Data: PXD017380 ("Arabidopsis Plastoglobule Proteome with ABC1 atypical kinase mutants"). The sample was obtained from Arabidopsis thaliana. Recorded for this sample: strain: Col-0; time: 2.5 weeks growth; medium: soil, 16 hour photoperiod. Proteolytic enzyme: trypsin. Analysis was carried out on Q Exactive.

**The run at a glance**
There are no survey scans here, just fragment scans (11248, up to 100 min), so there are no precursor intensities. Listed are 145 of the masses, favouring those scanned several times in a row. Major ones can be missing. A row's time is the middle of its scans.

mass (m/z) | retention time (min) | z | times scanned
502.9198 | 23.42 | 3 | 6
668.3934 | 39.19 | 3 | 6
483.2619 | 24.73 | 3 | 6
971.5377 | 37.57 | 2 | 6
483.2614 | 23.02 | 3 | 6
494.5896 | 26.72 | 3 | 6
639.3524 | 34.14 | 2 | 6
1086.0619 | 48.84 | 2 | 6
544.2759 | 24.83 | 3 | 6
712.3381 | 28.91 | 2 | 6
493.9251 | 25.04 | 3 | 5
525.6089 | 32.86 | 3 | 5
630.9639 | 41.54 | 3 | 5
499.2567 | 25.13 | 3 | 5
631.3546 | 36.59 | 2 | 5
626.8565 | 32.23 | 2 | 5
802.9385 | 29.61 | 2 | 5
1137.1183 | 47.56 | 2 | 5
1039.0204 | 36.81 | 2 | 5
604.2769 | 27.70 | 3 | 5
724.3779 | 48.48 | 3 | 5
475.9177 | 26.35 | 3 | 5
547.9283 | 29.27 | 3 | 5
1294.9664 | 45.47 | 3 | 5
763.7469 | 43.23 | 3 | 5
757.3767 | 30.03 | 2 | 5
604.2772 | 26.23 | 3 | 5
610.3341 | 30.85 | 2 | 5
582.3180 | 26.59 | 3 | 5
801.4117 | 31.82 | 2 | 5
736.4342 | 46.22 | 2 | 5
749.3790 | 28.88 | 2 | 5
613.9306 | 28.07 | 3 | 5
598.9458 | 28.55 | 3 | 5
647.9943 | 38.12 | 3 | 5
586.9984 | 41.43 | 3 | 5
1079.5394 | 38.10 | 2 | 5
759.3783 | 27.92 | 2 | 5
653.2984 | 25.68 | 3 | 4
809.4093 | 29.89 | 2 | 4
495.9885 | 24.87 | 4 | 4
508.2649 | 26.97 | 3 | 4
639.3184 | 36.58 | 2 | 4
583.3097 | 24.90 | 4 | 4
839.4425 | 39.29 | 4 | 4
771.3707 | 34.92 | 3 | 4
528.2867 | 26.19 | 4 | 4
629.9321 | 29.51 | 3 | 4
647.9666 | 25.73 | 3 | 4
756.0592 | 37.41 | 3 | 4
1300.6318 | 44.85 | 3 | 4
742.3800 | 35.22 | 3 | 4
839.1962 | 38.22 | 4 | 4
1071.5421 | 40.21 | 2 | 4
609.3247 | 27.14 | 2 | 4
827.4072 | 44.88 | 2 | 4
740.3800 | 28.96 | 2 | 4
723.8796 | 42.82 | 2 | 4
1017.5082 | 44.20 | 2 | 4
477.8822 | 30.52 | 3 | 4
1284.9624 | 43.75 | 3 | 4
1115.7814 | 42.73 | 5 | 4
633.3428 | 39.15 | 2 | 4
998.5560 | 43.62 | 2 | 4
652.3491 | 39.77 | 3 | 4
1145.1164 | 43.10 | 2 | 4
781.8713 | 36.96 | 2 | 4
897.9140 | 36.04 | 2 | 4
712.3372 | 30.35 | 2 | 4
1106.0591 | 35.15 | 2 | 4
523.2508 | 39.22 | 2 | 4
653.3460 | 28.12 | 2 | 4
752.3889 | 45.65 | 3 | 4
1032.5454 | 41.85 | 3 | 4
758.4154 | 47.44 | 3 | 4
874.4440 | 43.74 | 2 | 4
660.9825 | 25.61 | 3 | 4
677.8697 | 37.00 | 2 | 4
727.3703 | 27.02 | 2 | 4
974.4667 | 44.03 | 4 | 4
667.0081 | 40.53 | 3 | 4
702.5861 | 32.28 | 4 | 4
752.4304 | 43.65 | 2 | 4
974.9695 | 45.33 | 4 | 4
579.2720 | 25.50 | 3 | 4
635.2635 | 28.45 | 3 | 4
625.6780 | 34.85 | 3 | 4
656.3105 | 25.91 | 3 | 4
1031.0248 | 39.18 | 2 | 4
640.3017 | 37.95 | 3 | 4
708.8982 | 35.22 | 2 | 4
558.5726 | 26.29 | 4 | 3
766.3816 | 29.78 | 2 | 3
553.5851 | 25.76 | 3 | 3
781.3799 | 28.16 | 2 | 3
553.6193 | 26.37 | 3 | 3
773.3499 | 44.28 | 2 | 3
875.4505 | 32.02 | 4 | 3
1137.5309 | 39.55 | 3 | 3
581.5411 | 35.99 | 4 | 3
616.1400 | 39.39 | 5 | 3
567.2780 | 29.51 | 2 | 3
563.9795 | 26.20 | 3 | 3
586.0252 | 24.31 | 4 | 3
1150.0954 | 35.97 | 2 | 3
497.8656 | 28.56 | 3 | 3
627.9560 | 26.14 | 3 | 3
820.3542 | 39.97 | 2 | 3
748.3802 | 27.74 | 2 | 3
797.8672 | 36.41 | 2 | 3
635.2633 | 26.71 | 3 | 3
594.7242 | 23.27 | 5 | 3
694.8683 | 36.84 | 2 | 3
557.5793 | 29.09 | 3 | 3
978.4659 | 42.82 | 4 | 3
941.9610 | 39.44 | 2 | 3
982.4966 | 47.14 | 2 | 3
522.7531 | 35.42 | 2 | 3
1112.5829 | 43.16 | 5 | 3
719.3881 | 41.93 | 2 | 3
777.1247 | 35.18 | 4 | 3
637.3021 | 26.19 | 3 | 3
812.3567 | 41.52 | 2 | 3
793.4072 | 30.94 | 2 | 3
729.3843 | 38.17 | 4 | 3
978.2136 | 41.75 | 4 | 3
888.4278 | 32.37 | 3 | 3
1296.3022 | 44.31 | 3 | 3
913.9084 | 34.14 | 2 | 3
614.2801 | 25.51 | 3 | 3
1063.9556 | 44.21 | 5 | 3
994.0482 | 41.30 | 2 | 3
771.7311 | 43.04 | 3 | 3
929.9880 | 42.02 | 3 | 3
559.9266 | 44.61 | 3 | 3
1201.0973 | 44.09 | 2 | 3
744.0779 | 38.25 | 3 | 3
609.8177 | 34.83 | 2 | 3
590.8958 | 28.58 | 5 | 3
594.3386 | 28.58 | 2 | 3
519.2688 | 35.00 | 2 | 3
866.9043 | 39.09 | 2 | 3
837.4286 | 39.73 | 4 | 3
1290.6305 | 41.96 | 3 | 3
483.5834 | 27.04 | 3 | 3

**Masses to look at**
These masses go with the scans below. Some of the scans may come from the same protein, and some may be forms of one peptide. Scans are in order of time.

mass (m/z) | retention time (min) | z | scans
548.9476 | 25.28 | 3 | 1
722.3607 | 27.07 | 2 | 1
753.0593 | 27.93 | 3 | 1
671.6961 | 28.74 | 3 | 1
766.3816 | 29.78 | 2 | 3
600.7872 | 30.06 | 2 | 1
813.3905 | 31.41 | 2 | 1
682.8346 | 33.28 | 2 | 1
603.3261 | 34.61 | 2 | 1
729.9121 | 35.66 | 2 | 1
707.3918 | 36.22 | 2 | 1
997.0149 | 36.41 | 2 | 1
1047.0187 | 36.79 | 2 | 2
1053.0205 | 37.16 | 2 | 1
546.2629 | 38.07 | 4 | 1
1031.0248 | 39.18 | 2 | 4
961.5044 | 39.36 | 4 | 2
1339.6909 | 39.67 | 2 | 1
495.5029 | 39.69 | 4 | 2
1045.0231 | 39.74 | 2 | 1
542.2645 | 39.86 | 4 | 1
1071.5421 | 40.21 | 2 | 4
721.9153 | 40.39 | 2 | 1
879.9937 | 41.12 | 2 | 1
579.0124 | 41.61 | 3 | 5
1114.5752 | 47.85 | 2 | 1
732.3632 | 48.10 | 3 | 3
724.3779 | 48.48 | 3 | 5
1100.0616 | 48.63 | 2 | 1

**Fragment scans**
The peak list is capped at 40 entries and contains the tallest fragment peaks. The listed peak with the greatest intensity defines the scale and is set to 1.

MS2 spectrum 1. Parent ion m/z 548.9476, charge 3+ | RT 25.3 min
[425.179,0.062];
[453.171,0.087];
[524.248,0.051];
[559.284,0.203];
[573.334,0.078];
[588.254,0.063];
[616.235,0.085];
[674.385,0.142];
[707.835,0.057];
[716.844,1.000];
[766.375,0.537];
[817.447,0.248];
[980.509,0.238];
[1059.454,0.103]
Annotated peaks: y5+ at 573.334; y6+ +T at 674.385; y7+ +E(+14.02) at 817.447; y8+ +Y at 980.509; y9++ +H at 559.284; y12++ +GEE at 716.844; y13++ +V at 766.375; y12-H2O++ at 707.835; internal-GEEH at 453.171
Likeliest peptide: IVGEEHYE(+14.02)TAQQVK, fairly high, 90%

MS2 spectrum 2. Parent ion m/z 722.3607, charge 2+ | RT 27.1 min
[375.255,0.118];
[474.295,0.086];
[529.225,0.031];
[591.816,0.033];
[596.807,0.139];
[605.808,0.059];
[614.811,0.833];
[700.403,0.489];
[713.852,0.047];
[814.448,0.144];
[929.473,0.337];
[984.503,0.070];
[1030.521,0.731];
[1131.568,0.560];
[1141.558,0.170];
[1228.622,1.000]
Annotated peaks: y6+ at 700.403; y7+ +N at 814.448; y8+ +S(+27.99) at 929.473; y9+ +T at 1030.521; y10+ +T at 1131.568; y11+ +P at 1228.622; y11++ at 614.811; y11-H2O++ at 605.808; precursor-NH3++ at 713.852; internal-PTTS(+27.99)N at 529.225
Likeliest peptide: TNPTTS(+27.99)NPEVSIR, fairly high, 90%

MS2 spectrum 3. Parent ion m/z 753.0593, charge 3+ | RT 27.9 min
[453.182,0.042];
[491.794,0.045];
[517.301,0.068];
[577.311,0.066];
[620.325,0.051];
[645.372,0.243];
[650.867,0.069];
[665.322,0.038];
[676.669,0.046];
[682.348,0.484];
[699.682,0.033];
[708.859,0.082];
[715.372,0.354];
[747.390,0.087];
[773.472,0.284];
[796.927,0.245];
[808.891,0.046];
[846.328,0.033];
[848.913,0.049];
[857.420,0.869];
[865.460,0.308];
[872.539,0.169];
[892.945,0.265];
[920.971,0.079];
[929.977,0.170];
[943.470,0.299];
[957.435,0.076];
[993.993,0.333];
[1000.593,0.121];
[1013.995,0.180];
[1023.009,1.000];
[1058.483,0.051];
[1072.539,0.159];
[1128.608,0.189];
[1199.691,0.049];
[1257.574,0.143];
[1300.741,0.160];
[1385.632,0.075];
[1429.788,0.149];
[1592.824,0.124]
Relative to scan 1, this peptide measures about 612.34 Da heavier. Moved by the same mass, divided by the ion's charge: scan 1's y7+ to 1429.788 (y12+ here), y8+ to 1592.824 (y13+ here), y9++ to 865.460 (y14++ here), y12++ to 1023.009 (y17++ here), y13++ to 1072.539 (y18++ here).
Annotated peaks: y4+ at 517.301; y5+ +Q at 645.372; y6+ +K at 773.472; y7+ +V at 872.539; y8+ +Q at 1000.593; y10+ +AQ at 1199.691; y11+ +T at 1300.741; y11++ at 650.867; y12+ +E at 1429.788; y13+ +Y at 1592.824; y13++ at 796.927; y14++ +H at 865.460; y15++ +E at 929.977; y17++ +GE at 1023.009; y18++ +V at 1072.539; b6+ at 665.322; b8+ +YE at 957.435; b9+ +T at 1058.483; b11+ +AQ at 1257.574; b12+ +Q at 1385.632; y8-H2O++ at 491.794; y15-H2O++ at 920.971; y17-H2O++ at 1013.995; precursor-NH3+++ at 747.390
Likeliest peptide: IVGEEHYETAQQVKQTLQR, high, 99%

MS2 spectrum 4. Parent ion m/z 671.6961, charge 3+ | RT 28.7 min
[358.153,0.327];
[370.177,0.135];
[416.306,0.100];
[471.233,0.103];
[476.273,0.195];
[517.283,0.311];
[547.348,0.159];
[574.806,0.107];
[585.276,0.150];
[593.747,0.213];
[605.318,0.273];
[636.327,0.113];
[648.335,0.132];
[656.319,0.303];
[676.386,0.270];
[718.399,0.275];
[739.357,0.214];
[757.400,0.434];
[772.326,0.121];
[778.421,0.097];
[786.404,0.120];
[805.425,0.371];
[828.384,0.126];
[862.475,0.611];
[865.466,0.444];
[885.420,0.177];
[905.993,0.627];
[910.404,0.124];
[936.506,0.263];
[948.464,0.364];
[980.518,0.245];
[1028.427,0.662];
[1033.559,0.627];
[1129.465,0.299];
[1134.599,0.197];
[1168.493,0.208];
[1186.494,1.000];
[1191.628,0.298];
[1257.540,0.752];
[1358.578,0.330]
Annotated peaks: y4+ at 476.273; y5+ +E at 605.318; y6+ +I at 718.399; y7+ +F at 865.466; y8+ +A at 936.506; y9+ +P at 1033.559; y9++ at 517.283; y11+ +SA at 1191.628; y13++ +HK(+57.02) at 757.400; y15++ +PI at 862.475; y16++ +S at 905.993; b9+ at 980.518; b11++ +PA at 574.806; b7-NH3+ at 805.425
Likeliest peptide: TTSPIHK(+57.02)SAPAFIELDTK, low, 40%; TTSPIH(+57.02)KSAPAFIELDTK, very low, 35%

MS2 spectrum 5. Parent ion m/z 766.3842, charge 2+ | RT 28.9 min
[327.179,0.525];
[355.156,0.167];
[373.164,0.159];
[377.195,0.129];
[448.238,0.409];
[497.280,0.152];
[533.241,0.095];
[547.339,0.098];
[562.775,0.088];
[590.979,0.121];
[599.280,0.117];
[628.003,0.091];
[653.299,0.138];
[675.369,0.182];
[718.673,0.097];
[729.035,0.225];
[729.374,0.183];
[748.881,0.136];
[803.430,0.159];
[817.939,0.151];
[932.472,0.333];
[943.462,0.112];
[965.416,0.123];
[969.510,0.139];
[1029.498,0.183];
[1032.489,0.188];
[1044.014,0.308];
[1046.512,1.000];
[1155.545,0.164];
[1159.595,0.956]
Annotated peaks: y4+ at 448.238; y6+ +NL at 675.369; y7+ +Q at 803.430; y8+ +E at 932.472; y9+ +N at 1046.512; y10+ +I at 1159.595; b11+ at 1155.545; y9-NH3+ at 1029.498; b4-H2O+ at 355.156
Likeliest peptide: ESGVINEQNLAE(+14.02)SK, low, 40%; ESGVINEQNIAE(+14.02)SK, low, 40%

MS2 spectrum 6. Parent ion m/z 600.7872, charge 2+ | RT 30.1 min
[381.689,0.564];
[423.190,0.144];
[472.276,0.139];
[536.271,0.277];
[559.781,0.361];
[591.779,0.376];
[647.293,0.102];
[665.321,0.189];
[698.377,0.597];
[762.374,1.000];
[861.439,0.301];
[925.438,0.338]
Annotated peaks: y3+ +M(+15.99)EK at 423.190; y4+ +I at 536.271; y5+ +E at 665.321; y6+ +P at 762.374; y6++ at 381.689; y7+ +Y at 925.438; y4-CH4SO+ at 472.276; y6-CH4SO+ at 698.377; y7-CH4SO+ at 861.439; b5-H2O+ at 647.293; precursor-H2O++ at 591.779
Likeliest peptide: QFYPEIM(+15.99)EK, high, 99%

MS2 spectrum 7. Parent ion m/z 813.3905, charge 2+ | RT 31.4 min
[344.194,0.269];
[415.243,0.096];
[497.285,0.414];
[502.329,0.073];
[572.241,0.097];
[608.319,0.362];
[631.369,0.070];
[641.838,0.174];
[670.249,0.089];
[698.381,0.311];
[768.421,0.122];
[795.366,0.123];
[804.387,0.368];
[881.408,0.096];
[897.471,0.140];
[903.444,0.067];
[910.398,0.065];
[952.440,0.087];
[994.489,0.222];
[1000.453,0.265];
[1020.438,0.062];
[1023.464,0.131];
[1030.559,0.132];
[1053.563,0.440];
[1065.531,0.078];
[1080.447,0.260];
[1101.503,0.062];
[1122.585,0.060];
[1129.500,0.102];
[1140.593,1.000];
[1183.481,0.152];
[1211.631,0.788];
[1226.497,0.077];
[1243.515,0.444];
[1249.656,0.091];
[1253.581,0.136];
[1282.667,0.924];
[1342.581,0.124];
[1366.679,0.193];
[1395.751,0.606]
Annotated peaks: y5+ at 497.285; y10+ at 1080.447; y11+ +Y at 1243.515; y12+ +V at 1342.581; b10+ at 1129.500; y11-NH3+ at 1226.497; a10+ at 1101.503; precursor-H2O++ at 804.387
Likeliest peptide: VALVYGQMNEPPGAR plus an aluminium ion in place of three protons (+23.958 Da), site not determined, low, 40%

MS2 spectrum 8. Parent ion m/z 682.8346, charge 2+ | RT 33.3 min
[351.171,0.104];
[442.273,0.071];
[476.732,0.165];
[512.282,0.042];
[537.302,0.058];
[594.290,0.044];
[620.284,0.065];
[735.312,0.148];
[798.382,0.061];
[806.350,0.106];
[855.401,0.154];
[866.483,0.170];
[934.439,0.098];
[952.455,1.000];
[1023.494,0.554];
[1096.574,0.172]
Annotated peaks: y5+ at 594.290; y7+ +GF at 798.382; y8+ +G at 855.401; y9+ +P at 952.455; y9++ at 476.732; y10+ +A at 1023.494; y9-H2O+ at 934.439; internal-PGGFNF at 620.284
Likeliest peptide: NGGIAPGGFNFDAK, fairly high, 90%

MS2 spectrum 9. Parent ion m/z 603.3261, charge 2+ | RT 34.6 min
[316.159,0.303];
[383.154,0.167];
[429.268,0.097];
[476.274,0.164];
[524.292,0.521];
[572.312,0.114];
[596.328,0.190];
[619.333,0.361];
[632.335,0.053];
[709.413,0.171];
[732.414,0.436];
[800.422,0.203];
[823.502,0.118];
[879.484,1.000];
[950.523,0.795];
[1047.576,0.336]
Annotated peaks: y4+ at 476.274; y5+ +E(+14.02) at 619.333; y6+ +I at 732.414; y7+ +F at 879.484; y8+ +A at 950.523; y9+ +P at 1047.576; y9++ at 524.292; internal-PAFIE(+14.02) at 572.312
Likeliest peptide: SAPAFIE(+14.02)LDTK, fairly high, 85%

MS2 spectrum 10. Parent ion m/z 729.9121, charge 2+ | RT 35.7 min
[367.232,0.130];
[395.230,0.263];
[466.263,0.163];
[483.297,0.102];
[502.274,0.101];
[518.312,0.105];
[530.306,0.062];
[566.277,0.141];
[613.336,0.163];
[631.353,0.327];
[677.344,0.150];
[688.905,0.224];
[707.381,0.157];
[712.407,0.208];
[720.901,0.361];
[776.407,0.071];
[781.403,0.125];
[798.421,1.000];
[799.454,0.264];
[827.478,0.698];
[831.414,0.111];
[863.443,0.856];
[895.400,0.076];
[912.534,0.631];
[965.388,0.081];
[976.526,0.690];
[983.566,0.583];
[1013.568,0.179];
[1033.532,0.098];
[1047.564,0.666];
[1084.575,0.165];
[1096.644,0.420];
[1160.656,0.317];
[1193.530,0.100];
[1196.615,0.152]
Annotated peaks: y4+ at 530.306; y5+ +M(+15.99) at 677.344; y6+ +V at 776.407; y7+ +S at 863.443; y8+ +L at 976.526; y9+ +A at 1047.564; y10+ +L at 1160.656; b5+ at 483.297; y8-CH4SO+ at 912.534; y9-CH4SO+ at 983.566; y10-CH4SO+ at 1096.644; b4-NH3+ at 395.230; b5-NH3+ at 466.263; precursor-H2O++ at 720.901
Likeliest peptide: QGLLALSVM(+15.99)QNLR, high, 99%

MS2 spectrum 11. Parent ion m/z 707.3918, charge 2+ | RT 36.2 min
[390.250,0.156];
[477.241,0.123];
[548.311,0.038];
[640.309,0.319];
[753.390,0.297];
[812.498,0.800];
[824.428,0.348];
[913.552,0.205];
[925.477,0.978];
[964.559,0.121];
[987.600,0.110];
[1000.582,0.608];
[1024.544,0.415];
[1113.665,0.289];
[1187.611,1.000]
Annotated peaks: y5+ at 477.241; y6+ +Y at 640.309; y7+ +L at 753.390; y8+ +A at 824.428; y9+ +T at 925.477; y10+ +V at 1024.544; y11+ +Y at 1187.611
Likeliest peptide: LIYVTALYSGTGR, high, 99%

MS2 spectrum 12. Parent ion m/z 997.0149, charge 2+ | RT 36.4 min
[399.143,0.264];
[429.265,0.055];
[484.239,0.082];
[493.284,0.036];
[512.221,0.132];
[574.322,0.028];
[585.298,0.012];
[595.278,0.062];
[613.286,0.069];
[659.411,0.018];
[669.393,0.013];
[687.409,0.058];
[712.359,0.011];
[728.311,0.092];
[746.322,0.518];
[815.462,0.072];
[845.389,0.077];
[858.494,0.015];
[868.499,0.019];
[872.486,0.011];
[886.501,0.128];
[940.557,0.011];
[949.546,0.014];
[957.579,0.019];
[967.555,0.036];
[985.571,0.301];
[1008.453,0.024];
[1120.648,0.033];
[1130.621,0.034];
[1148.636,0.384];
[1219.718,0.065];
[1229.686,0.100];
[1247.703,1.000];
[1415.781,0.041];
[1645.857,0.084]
Annotated peaks: y7+ at 746.322; y8+ +V at 845.389; y9+ +Y at 1008.453; b6+ at 574.322; b7+ +I at 687.409; b8+ +Q at 815.462; b9+ +A at 886.501; b10+ +V at 985.571; b10++ at 493.284; b11+ +Y at 1148.636; b12+ +V at 1247.703; b14+ +PA at 1415.781; b16+ +DD at 1645.857; y7-H2O+ at 728.311; b7-H2O+ at 669.393; b9-H2O+ at 868.499; b10-H2O+ at 967.555; b11-H2O+ at 1130.621; b12-H2O+ at 1229.686; a7+ at 659.411; a10+ at 957.579; internal-PADDLT at 613.286
Likeliest peptide: KGSITSIQAVYVPADDLTD, high, 99%

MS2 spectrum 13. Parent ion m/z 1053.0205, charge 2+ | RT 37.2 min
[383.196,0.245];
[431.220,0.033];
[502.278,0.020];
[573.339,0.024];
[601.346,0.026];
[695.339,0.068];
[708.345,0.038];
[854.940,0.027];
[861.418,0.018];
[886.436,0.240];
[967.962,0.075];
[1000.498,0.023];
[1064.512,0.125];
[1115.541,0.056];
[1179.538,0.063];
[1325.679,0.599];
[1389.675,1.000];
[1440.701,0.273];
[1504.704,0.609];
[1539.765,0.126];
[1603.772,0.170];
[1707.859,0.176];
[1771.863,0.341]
Annotated peaks: y9+ at 1064.512; y10+ +D at 1179.538; y12+ +PL at 1389.675; y12++ at 695.339; y13+ +D at 1504.704; y14+ +V at 1603.772; y16+ +PA at 1771.863; y16++ at 886.436; y17++ +Y at 967.962; y10-CH4SO+ at 1115.541; y12-CH4SO+ at 1325.679; y13-CH4SO+ at 1440.701; y14-CH4SO+ at 1539.765; y16-CH4SO+ at 1707.859; internal-PAVD at 383.196
Likeliest peptide: GIYPAVDPLDS(+27.99)TSTM(+15.99)LQPR, very low, 15%; GIYPAVDPLDSTS(+27.99)TM(+15.99)LQPR, very low, 15%; GIYPAVDPLDSTST(+27.99)M(+15.99)LQPR, very low, 5%; GIYPAVDPLDST(+27.99)STM(+15.99)LQPR, very low, 5%

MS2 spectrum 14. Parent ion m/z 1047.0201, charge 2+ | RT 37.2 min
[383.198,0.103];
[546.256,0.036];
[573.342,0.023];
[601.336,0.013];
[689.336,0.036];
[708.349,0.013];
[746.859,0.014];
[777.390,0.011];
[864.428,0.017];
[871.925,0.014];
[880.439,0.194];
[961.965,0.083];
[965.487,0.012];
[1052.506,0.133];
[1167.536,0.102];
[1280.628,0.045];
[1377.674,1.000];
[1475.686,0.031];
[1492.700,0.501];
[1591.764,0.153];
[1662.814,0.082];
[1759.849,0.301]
Annotated peaks: y6+ at 777.390; y7+ +S at 864.428; y8+ +T at 965.487; y9+ +S at 1052.506; y10+ +D at 1167.536; y11+ +L at 1280.628; y12+ +P at 1377.674; y12++ at 689.336; y13+ +D at 1492.700; y13++ at 746.859; y14+ +V at 1591.764; y15+ +A at 1662.814; y16+ +P at 1759.849; y16++ at 880.439; y17++ +Y at 961.965; b6+ at 601.336; y13-NH3+ at 1475.686; y16-NH3++ at 871.925; a6+ at 573.342
Likeliest peptide: GIYPAVDPLDSTSTM(+15.99)LQP(+15.99)R, medium, 70%

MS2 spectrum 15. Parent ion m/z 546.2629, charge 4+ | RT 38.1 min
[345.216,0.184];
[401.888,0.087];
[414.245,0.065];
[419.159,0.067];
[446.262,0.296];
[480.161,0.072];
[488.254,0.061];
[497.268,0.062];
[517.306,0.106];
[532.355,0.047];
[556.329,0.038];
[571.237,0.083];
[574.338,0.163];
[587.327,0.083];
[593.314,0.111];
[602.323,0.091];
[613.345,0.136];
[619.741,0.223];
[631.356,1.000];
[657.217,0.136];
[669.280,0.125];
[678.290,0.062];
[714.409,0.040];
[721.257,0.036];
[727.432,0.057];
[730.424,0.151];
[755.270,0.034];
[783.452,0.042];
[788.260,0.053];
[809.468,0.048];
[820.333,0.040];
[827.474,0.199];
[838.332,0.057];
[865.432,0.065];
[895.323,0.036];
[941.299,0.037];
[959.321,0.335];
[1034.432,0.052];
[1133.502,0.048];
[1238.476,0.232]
Annotated peaks: y5+ at 517.306; y6+ +G at 574.338; y7+ +G at 631.356; y8+ +V at 730.424; y9+ +P at 827.474; y9++ at 414.245; b4+ at 419.159; b6+ +VD(+23.96) at 657.217; b7+ +M at 788.260; b9+ +GN at 959.321; y6-H2O+ at 556.329; y7-H2O+ at 613.345; y9-H2O+ at 809.468; b9-CH4SO+ at 895.323; b9-H2O+ at 941.299; b12-H2O+ at 1238.476
Likeliest peptide: GM(+15.99)DVVDMGNPLSVPVGGATLGR plus an aluminium ion in place of three protons (+23.958 Da), site not determined, low, 40%

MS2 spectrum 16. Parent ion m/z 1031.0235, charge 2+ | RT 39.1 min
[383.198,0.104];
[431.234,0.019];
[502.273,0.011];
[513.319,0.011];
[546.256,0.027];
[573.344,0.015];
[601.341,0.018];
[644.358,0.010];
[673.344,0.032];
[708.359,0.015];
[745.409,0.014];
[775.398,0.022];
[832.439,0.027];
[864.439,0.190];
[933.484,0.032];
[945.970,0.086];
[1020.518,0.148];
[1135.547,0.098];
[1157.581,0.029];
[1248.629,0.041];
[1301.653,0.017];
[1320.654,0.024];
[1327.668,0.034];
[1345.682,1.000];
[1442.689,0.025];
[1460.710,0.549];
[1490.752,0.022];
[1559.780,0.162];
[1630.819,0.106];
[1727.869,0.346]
Annotated peaks: y4+ at 513.319; y5+ +M at 644.358; y6+ +T at 745.409; y7+ +S at 832.439; y8+ +T at 933.484; y9+ +S at 1020.518; y10+ +D at 1135.547; y11+ +L at 1248.629; y12+ +P at 1345.682; y12++ at 673.344; y13+ +D at 1460.710; y14+ +V at 1559.780; y15+ +A at 1630.819; y16+ +P at 1727.869; y16++ at 864.439; y17++ +Y at 945.970; b4+ at 431.234; b5+ +A at 502.273; b6+ +V at 601.341; y12-H2O+ at 1327.668; y13-H2O+ at 1442.689; a6+ at 573.344
Likeliest peptide: GIYPAVDPLDSTSTMLQPR, high, 99%

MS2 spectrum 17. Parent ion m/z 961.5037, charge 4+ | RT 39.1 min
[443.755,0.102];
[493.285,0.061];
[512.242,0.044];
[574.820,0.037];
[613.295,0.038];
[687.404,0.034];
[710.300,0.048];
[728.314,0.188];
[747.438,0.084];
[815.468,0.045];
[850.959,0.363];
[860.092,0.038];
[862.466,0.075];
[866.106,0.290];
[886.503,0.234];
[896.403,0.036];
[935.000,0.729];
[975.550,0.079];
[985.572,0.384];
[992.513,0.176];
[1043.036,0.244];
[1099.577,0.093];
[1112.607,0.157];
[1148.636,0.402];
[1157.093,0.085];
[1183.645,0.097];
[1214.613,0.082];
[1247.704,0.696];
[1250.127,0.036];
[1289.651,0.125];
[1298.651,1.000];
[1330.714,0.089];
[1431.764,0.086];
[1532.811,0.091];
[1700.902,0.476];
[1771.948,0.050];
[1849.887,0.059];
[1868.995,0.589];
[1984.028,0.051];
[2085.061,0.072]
Compared with scan 12, this peptide measures about 1849.97 Da heavier. The peaks in common include scan 12's b7+, b8+, b9+, b10+, b10++, b11+ and b12+.
Annotated peaks: y7+ at 747.438; y8+ +D at 862.466; y9+ +L at 975.550; y10+ +H at 1112.607; y11+ +A at 1183.645; y12+ +F at 1330.714; y13+ +T at 1431.764; y14+ +T at 1532.811; y16+ +PA at 1700.902; y16++ at 850.959; y17+ +A at 1771.948; y18+ +P at 1868.995; y18++ at 935.000; y19+ +D at 1984.028; y19++ at 992.513; y20+ +T at 2085.061; y20++ at 1043.036; y21++ +L at 1099.577; y22++ +D at 1157.093; y23++ +D at 1214.613; y24++ +A at 1250.127; y25++ +P at 1298.651; y25+++ at 866.106; b7+ at 687.404; b8+ +Q at 815.468; b9+ +A at 886.503; b9++ at 443.755; b10+ +V at 985.572; b10++ at 493.285; b11+ +Y at 1148.636; b11++ at 574.820; b12+ +V at 1247.704; y25-H2O++ at 1289.651
Likeliest peptide: KGSITSIQAVYVPADDLTDPAPATTFAHLDATTVLSR, high, 99%

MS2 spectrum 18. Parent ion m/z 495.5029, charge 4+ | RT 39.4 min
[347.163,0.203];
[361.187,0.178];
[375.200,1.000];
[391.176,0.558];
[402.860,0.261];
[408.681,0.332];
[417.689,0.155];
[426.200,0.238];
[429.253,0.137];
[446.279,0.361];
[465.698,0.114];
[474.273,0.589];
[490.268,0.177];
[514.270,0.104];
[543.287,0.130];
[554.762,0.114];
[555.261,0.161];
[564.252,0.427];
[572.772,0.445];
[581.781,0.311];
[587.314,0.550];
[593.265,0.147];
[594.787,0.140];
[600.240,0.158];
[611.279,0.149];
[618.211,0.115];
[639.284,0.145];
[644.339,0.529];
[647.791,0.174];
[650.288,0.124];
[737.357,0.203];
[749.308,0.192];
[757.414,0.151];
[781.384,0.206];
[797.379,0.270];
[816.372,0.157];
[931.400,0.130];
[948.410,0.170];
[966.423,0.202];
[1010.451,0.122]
Annotated peaks: y4+ at 490.268; y5+ +P at 587.314; y6+ +G at 644.339; y7+ +L at 757.414; y9+ +D(+23.96)N at 1010.451; y10++ +V at 555.261; b3+ +IFN at 375.200; b4+ +V at 474.273; y11-H2O++ at 594.787; a4+ at 446.279; internal-FNV at 361.187
Likeliest peptide: IFNVLGEPVDNLGPVDTR + an aluminium ion in place of three protons (+23.958 Da) (site open), low, 40%

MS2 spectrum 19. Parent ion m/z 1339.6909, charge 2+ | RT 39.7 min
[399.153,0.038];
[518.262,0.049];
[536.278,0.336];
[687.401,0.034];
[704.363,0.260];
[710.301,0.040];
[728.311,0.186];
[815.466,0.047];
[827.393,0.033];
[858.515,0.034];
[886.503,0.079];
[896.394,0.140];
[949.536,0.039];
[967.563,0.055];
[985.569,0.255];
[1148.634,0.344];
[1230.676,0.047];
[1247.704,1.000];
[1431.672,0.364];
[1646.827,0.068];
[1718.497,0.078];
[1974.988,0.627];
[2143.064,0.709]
Against scan 12, this peptide measures about 685.35 Da heavier. The peaks in common include scan 12's b7+, b8+, b9+, b10+, b11+ and b12+. Shifted by that mass: that scan's y7+ to 1431.672 (y14+ here).
Annotated peaks: y5+ at 536.278; y7+ +PA at 704.363; y14+ at 1431.672; b7+ at 687.401; b8+ +Q at 815.466; b9+ +A at 886.503; b10+ +V at 985.569; b11+ +Y at 1148.634; b12+ +V at 1247.704; b19+ at 1974.988; y5-H2O+ at 518.262; b10-H2O+ at 967.563; b12-NH3+ at 1230.676; internal-PADD at 399.153
Likeliest peptide: KGSITSIQAVYVPADDLTDPAPATTF, fairly high, 90%

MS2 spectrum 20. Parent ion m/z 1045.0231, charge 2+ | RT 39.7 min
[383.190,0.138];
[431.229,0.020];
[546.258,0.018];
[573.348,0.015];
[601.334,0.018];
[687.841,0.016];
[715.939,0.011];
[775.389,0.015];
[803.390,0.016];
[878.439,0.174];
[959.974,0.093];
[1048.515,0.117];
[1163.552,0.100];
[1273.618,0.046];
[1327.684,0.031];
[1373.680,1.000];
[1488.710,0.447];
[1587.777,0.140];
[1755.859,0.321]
Annotated peaks: y9+ at 1048.515; y10+ +D at 1163.552; y12+ +PL at 1373.680; y13+ +D at 1488.710; y14+ +V at 1587.777; y16+ +PA at 1755.859; y16++ at 878.439; y17++ +Y at 959.974; b4+ at 431.229; b6+ +AV at 601.334
Likeliest peptide: GIYPAVDPLDS(+27.99)TSTMLQPR, very low, 15%; GIYPAVDPLDSTS(+27.99)TMLQPR, very low, 15%; GIYPAVDPLDSTST(+27.99)MLQPR, very low, 5%; GIYPAVDPLDST(+27.99)STMLQPR, very low, 5%

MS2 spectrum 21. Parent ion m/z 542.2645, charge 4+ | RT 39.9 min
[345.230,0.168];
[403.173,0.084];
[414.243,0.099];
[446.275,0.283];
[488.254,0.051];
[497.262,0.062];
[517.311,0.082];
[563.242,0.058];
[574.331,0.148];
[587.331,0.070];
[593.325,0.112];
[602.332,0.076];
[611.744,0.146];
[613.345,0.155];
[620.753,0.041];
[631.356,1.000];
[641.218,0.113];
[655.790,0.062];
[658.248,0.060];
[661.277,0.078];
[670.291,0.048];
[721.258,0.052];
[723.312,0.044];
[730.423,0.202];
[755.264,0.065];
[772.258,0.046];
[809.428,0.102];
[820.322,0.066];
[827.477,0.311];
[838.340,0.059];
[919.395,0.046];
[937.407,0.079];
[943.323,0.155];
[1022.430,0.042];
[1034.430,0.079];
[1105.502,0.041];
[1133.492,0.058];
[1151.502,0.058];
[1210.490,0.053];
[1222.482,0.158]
Annotated peaks: y3+ +LGR at 345.230; y4+ +T at 446.275; y5+ +A at 517.311; y6+ +G at 574.331; y7+ +G at 631.356; y8+ +V at 730.423; y9+ +P at 827.477; y9++ at 414.243; b4+ at 403.173; b6+ +VD(+23.96) at 641.218; b7+ +M at 772.258; b9+ +GN at 943.323; y7-H2O+ at 613.345; b12-H2O+ at 1222.482
Likeliest peptide: GMDVVDMGNPLSVPVGGATLGR with an aluminium ion in place of three protons (+23.958 Da); the site is not settled, fairly high, 90%

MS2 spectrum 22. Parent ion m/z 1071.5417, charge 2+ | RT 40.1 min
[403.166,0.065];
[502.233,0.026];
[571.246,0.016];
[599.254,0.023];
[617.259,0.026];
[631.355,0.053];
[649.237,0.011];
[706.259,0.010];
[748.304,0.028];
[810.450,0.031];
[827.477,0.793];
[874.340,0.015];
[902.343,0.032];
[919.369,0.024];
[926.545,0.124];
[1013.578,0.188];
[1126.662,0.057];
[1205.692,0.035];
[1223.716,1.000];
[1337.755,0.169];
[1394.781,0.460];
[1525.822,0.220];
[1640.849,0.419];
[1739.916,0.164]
Relative to scan 21, this peptide measures about 23.96 Da lighter. Recurring here: that scan's b4+, y7+ and y9+. Shifted by that mass: that scan's b6+ to 617.259, b7+ to 748.304, b9+ to 919.369.
Annotated peaks: y7+ at 631.355; y9+ +PV at 827.477; y10+ +V at 926.545; y11+ +S at 1013.578; y12+ +L at 1126.662; y13+ +P at 1223.716; y14+ +N at 1337.755; y15+ +G at 1394.781; y16+ +M at 1525.822; y17+ +D at 1640.849; y18+ +V at 1739.916; b4+ at 403.166; b5+ +V at 502.233; b6+ +D at 617.259; b7+ +M at 748.304; b9+ +GN at 919.369; y9-NH3+ at 810.450; b6-H2O+ at 599.254; b9-NH3+ at 902.343
Likeliest peptide: GMDVVDMGNPLSVPVGGATLGR, high, 99%

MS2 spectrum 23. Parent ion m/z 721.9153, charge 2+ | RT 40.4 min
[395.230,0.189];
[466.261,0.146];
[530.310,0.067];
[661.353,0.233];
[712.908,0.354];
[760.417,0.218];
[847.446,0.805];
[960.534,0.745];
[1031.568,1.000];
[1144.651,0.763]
Relative to scan 10, the neutral mass is about 15.99 Da lighter. The peaks in common include that scan's y4+. Shifted by that mass: that scan's y5+ to 661.353, y6+ to 760.417, y7+ to 847.446, y8+ to 960.534, y9+ to 1031.568.
Annotated peaks: y4+ at 530.310; y5+ +M at 661.353; y6+ +V at 760.417; y7+ +S at 847.446; y8+ +L at 960.534; y9+ +A at 1031.568; y10+ +L at 1144.651; b4-NH3+ at 395.230; b5-NH3+ at 466.261; precursor-H2O++ at 712.908
Likeliest peptide: QGLLALSVMQNLR, high, 99%

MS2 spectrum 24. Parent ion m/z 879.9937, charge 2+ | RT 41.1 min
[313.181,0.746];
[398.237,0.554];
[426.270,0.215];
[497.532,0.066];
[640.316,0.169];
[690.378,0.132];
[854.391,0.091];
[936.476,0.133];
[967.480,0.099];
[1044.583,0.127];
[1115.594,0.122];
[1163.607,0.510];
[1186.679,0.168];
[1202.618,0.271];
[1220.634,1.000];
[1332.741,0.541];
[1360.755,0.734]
Annotated peaks: y4+ at 398.237; y8+ at 854.391; y9+ +L at 967.480; y11+ +PV at 1163.607; y12+ +G at 1220.634; b3+ +IAQ at 313.181; b4+ +I at 426.270; b10+ at 1044.583; y12-H2O+ at 1202.618
Likeliest peptide: IAQIIGPVLDVAFPPGK, carrying an aluminium ion in place of three protons (+23.958 Da) at an undetermined site, fairly high, 90%

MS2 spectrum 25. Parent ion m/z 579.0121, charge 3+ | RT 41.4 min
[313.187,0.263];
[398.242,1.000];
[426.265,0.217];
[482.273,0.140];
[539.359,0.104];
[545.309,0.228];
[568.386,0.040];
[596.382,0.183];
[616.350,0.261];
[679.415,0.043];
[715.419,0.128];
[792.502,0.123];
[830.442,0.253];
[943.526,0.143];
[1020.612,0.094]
Relative to scan 24, this peptide measures about 23.96 Da lighter. Recurring here: that scan's b3+, b4+ and y4+. Moved by the same mass: that scan's b10+ to 1020.612, y8+ to 830.442, y9+ to 943.526.
Annotated peaks: y4+ at 398.242; y5+ +F at 545.309; y6+ +A at 616.350; y7+ +V at 715.419; y8+ +D at 830.442; y9+ +L at 943.526; b3+ +IAQ at 313.187; b4+ +I at 426.265; b5+ +I at 539.359; b6+ +G at 596.382; b8+ +PV at 792.502; b10+ +LD at 1020.612; a6+ at 568.386
Likeliest peptide: IAQIIGPVLDVAFPPGK, high, 99%

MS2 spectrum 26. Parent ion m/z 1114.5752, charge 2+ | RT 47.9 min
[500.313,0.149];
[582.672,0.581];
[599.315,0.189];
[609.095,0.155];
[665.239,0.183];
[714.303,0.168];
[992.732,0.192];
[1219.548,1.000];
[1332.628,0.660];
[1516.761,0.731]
Annotated peaks: y10+ at 1219.548; y11+ +L at 1332.628; y13+ +AI at 1516.761; b5+ at 599.315
Likeliest peptide: ELQDIIAILGLD(+57.02)ELSEEDR, very low, 10%; ELQDIIAILGLDELSEED(+57.02)R, very low, 10%; ELQDIIAILGLDE(+57.02)LSEEDR, very low, 5%; ELQDIIAILGLDELSE(+57.02)EDR, very low, 5%

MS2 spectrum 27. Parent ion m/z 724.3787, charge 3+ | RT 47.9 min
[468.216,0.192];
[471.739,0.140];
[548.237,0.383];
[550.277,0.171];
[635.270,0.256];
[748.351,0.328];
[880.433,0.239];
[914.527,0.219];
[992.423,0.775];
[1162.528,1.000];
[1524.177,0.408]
Annotated peaks: y4+ at 548.237; y5+ +S at 635.270; y6+ +L at 748.351; y8+ +DE at 992.423; y10+ +GL at 1162.528; b4-H2O+ at 468.216
Likeliest peptide: ELQDIIAILGLDELSEEDR, fairly high, 90%

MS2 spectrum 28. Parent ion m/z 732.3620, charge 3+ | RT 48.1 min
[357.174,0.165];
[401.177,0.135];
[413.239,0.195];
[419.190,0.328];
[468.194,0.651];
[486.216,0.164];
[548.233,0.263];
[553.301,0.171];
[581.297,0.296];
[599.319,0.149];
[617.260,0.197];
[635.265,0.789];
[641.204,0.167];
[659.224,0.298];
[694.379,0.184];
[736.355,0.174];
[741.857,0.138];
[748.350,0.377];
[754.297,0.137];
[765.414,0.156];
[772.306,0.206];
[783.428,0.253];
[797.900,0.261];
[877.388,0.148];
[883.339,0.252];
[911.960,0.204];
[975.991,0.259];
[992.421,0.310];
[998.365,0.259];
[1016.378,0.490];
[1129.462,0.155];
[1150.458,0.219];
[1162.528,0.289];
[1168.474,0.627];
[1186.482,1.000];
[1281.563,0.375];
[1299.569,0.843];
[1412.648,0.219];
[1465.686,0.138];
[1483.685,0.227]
Relative to scan 27, this peptide measures about 23.95 Da heavier. The peaks in common include scan 27's y4+, y5+ and y6+. Moved by the same mass: that scan's y8+ to 1016.378, y10+ to 1186.482.
Annotated peaks: y3+ +EDR at 419.190; y4+ +E at 548.233; y5+ +S at 635.265; y6+ +L at 748.350; y7+ +E at 877.388; y8+ +D(+23.96) at 1016.378; y9+ +L at 1129.462; y10+ +G at 1186.482; y11+ +L at 1299.569; y12+ +I at 1412.648; y13+ +A at 1483.685; b4+ at 486.216; b7+ +IIA at 783.428; y3-H2O+ at 401.177; y5-H2O+ at 617.260; y8-H2O+ at 998.365; y10-H2O+ at 1168.474; y11-H2O+ at 1281.563; y13-H2O+ at 1465.686; b5-H2O+ at 581.297; b6-H2O+ at 694.379; b7-H2O+ at 765.414; internal-DIIA at 413.239
Likeliest peptide: ELQDIIAILGLDELSEEDR with an aluminium ion in place of three protons (+23.958 Da); the site is not settled, fairly high, 90%

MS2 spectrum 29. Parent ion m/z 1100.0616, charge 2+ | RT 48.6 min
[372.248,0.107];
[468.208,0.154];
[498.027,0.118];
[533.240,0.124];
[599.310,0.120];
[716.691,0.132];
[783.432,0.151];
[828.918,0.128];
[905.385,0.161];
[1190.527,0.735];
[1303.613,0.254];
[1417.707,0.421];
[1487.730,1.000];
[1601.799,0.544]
Annotated peaks: y7+ at 905.385; y10+ +GLD at 1190.527; y11+ +L at 1303.613; y13+ +AI at 1487.730; b5+ at 599.310; b7+ +IA at 783.432; b4-H2O+ at 468.208
Likeliest peptide: ELQDIIAILGLDELS(+27.99)EEDR, very low, 35%

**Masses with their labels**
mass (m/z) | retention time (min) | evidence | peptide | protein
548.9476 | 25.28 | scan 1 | IVGEEHYE(+14.02)TAQQVK | atpB
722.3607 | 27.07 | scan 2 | TNPTTS(+27.99)NPEVSIR | atpB
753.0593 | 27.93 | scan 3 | IVGEEHYETAQQVKQTLQR | atpB
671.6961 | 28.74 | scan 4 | TTSPIHK(+57.02)SAPAFIELDTK (only a guess) | atpB, if the peptide is right
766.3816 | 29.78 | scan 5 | ESGVINEQNLAE(+14.02)SK (I or L uncertain) | atpB
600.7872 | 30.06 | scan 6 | QFYPEIM(+15.99)EK | SBP2 (or a close relative)
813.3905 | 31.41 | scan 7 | VALVYGQMNEPPGAR plus an aluminium ion in place of three protons (+23.958 Da), site not determined (only a guess) | atpB, if the peptide is right
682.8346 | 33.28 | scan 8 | NGGIAPGGFNFDAK | XYLA
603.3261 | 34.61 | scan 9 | SAPAFIE(+14.02)LDTK | atpB
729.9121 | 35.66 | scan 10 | QGLLALSVM(+15.99)QNLR | STN7
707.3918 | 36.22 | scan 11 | LIYVTALYSGTGR | SBP2
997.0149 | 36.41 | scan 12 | KGSITSIQAVYVPADDLTD | atpB
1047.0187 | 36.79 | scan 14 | GIYPAVDPLDSTSTM(+15.99)LQP(+15.99)R (uncertain) | atpB, if the peptide is right
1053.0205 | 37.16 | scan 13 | GIYPAVDPLDS(+27.99)TSTM(+15.99)LQPR (only a guess) | atpB, if the peptide is right
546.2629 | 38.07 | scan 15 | GM(+15.99)DVVDMGNPLSVPVGGATLGR with an aluminium ion in place of three protons (+23.958 Da) (unlocalised) (only a guess) | atpB, if the peptide is right
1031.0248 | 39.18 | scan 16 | GIYPAVDPLDSTSTMLQPR | atpB
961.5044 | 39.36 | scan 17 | KGSITSIQAVYVPADDLTDPAPATTFAHLDATTVLSR | atpB
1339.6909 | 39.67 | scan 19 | KGSITSIQAVYVPADDLTDPAPATTF | atpB
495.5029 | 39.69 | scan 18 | IFNVLGEPVDNLGPVDTR with an aluminium ion in place of three protons (+23.958 Da) (unlocalised) (only a guess) | atpB, if the peptide is right
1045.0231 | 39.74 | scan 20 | GIYPAVDPLDS(+27.99)TSTMLQPR (only a guess) | atpB, if the peptide is right
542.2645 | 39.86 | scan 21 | GMDVVDMGNPLSVPVGGATLGR and an aluminium ion in place of three protons (+23.958 Da), position not fixed by the fragments | atpB
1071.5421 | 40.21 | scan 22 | GMDVVDMGNPLSVPVGGATLGR | atpB
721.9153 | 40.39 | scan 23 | QGLLALSVMQNLR | STN7
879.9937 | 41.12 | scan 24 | IAQIIGPVLDVAFPPGK and an aluminium ion in place of three protons (+23.958 Da), position not fixed by the fragments | atpB
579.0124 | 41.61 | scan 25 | IAQIIGPVLDVAFPPGK | atpB
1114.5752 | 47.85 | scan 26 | ELQDIIAILGLD(+57.02)ELSEEDR (only a guess) | atpB, if the peptide is right
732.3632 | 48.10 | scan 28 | ELQDIIAILGLDELSEEDR + an aluminium ion in place of three protons (+23.958 Da) (site open) | atpB
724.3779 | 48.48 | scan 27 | ELQDIIAILGLDELSEEDR | atpB
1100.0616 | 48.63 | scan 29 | ELQDIIAILGLDELS(+27.99)EEDR (only a guess) | atpB, if the peptide is right

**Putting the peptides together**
- Scans 1, 2, 3, 5, 9, 12, 16, 17, 19, 21, 22, 24, 25, 27 and 28: 12 peptides of ATP synthase subunit beta, chloroplastic (atpB, P19366). These scans cover residues 3-15, 23-39, 88-109, 135-145, 218-231, 318-354, 360-397 and 400-418 of its 498 residues. Scans 4, 7, 13, 14, 15, 18, 20, 26 and 29 may belong here too.
- Scans 6 and 11: 2 peptides of Selenium-binding protein 2 (SBP2, Q93WN0). These scans cover residues 40-52 and 427-435 of its 487 residues. 1 of the peptides could also come from a close relative.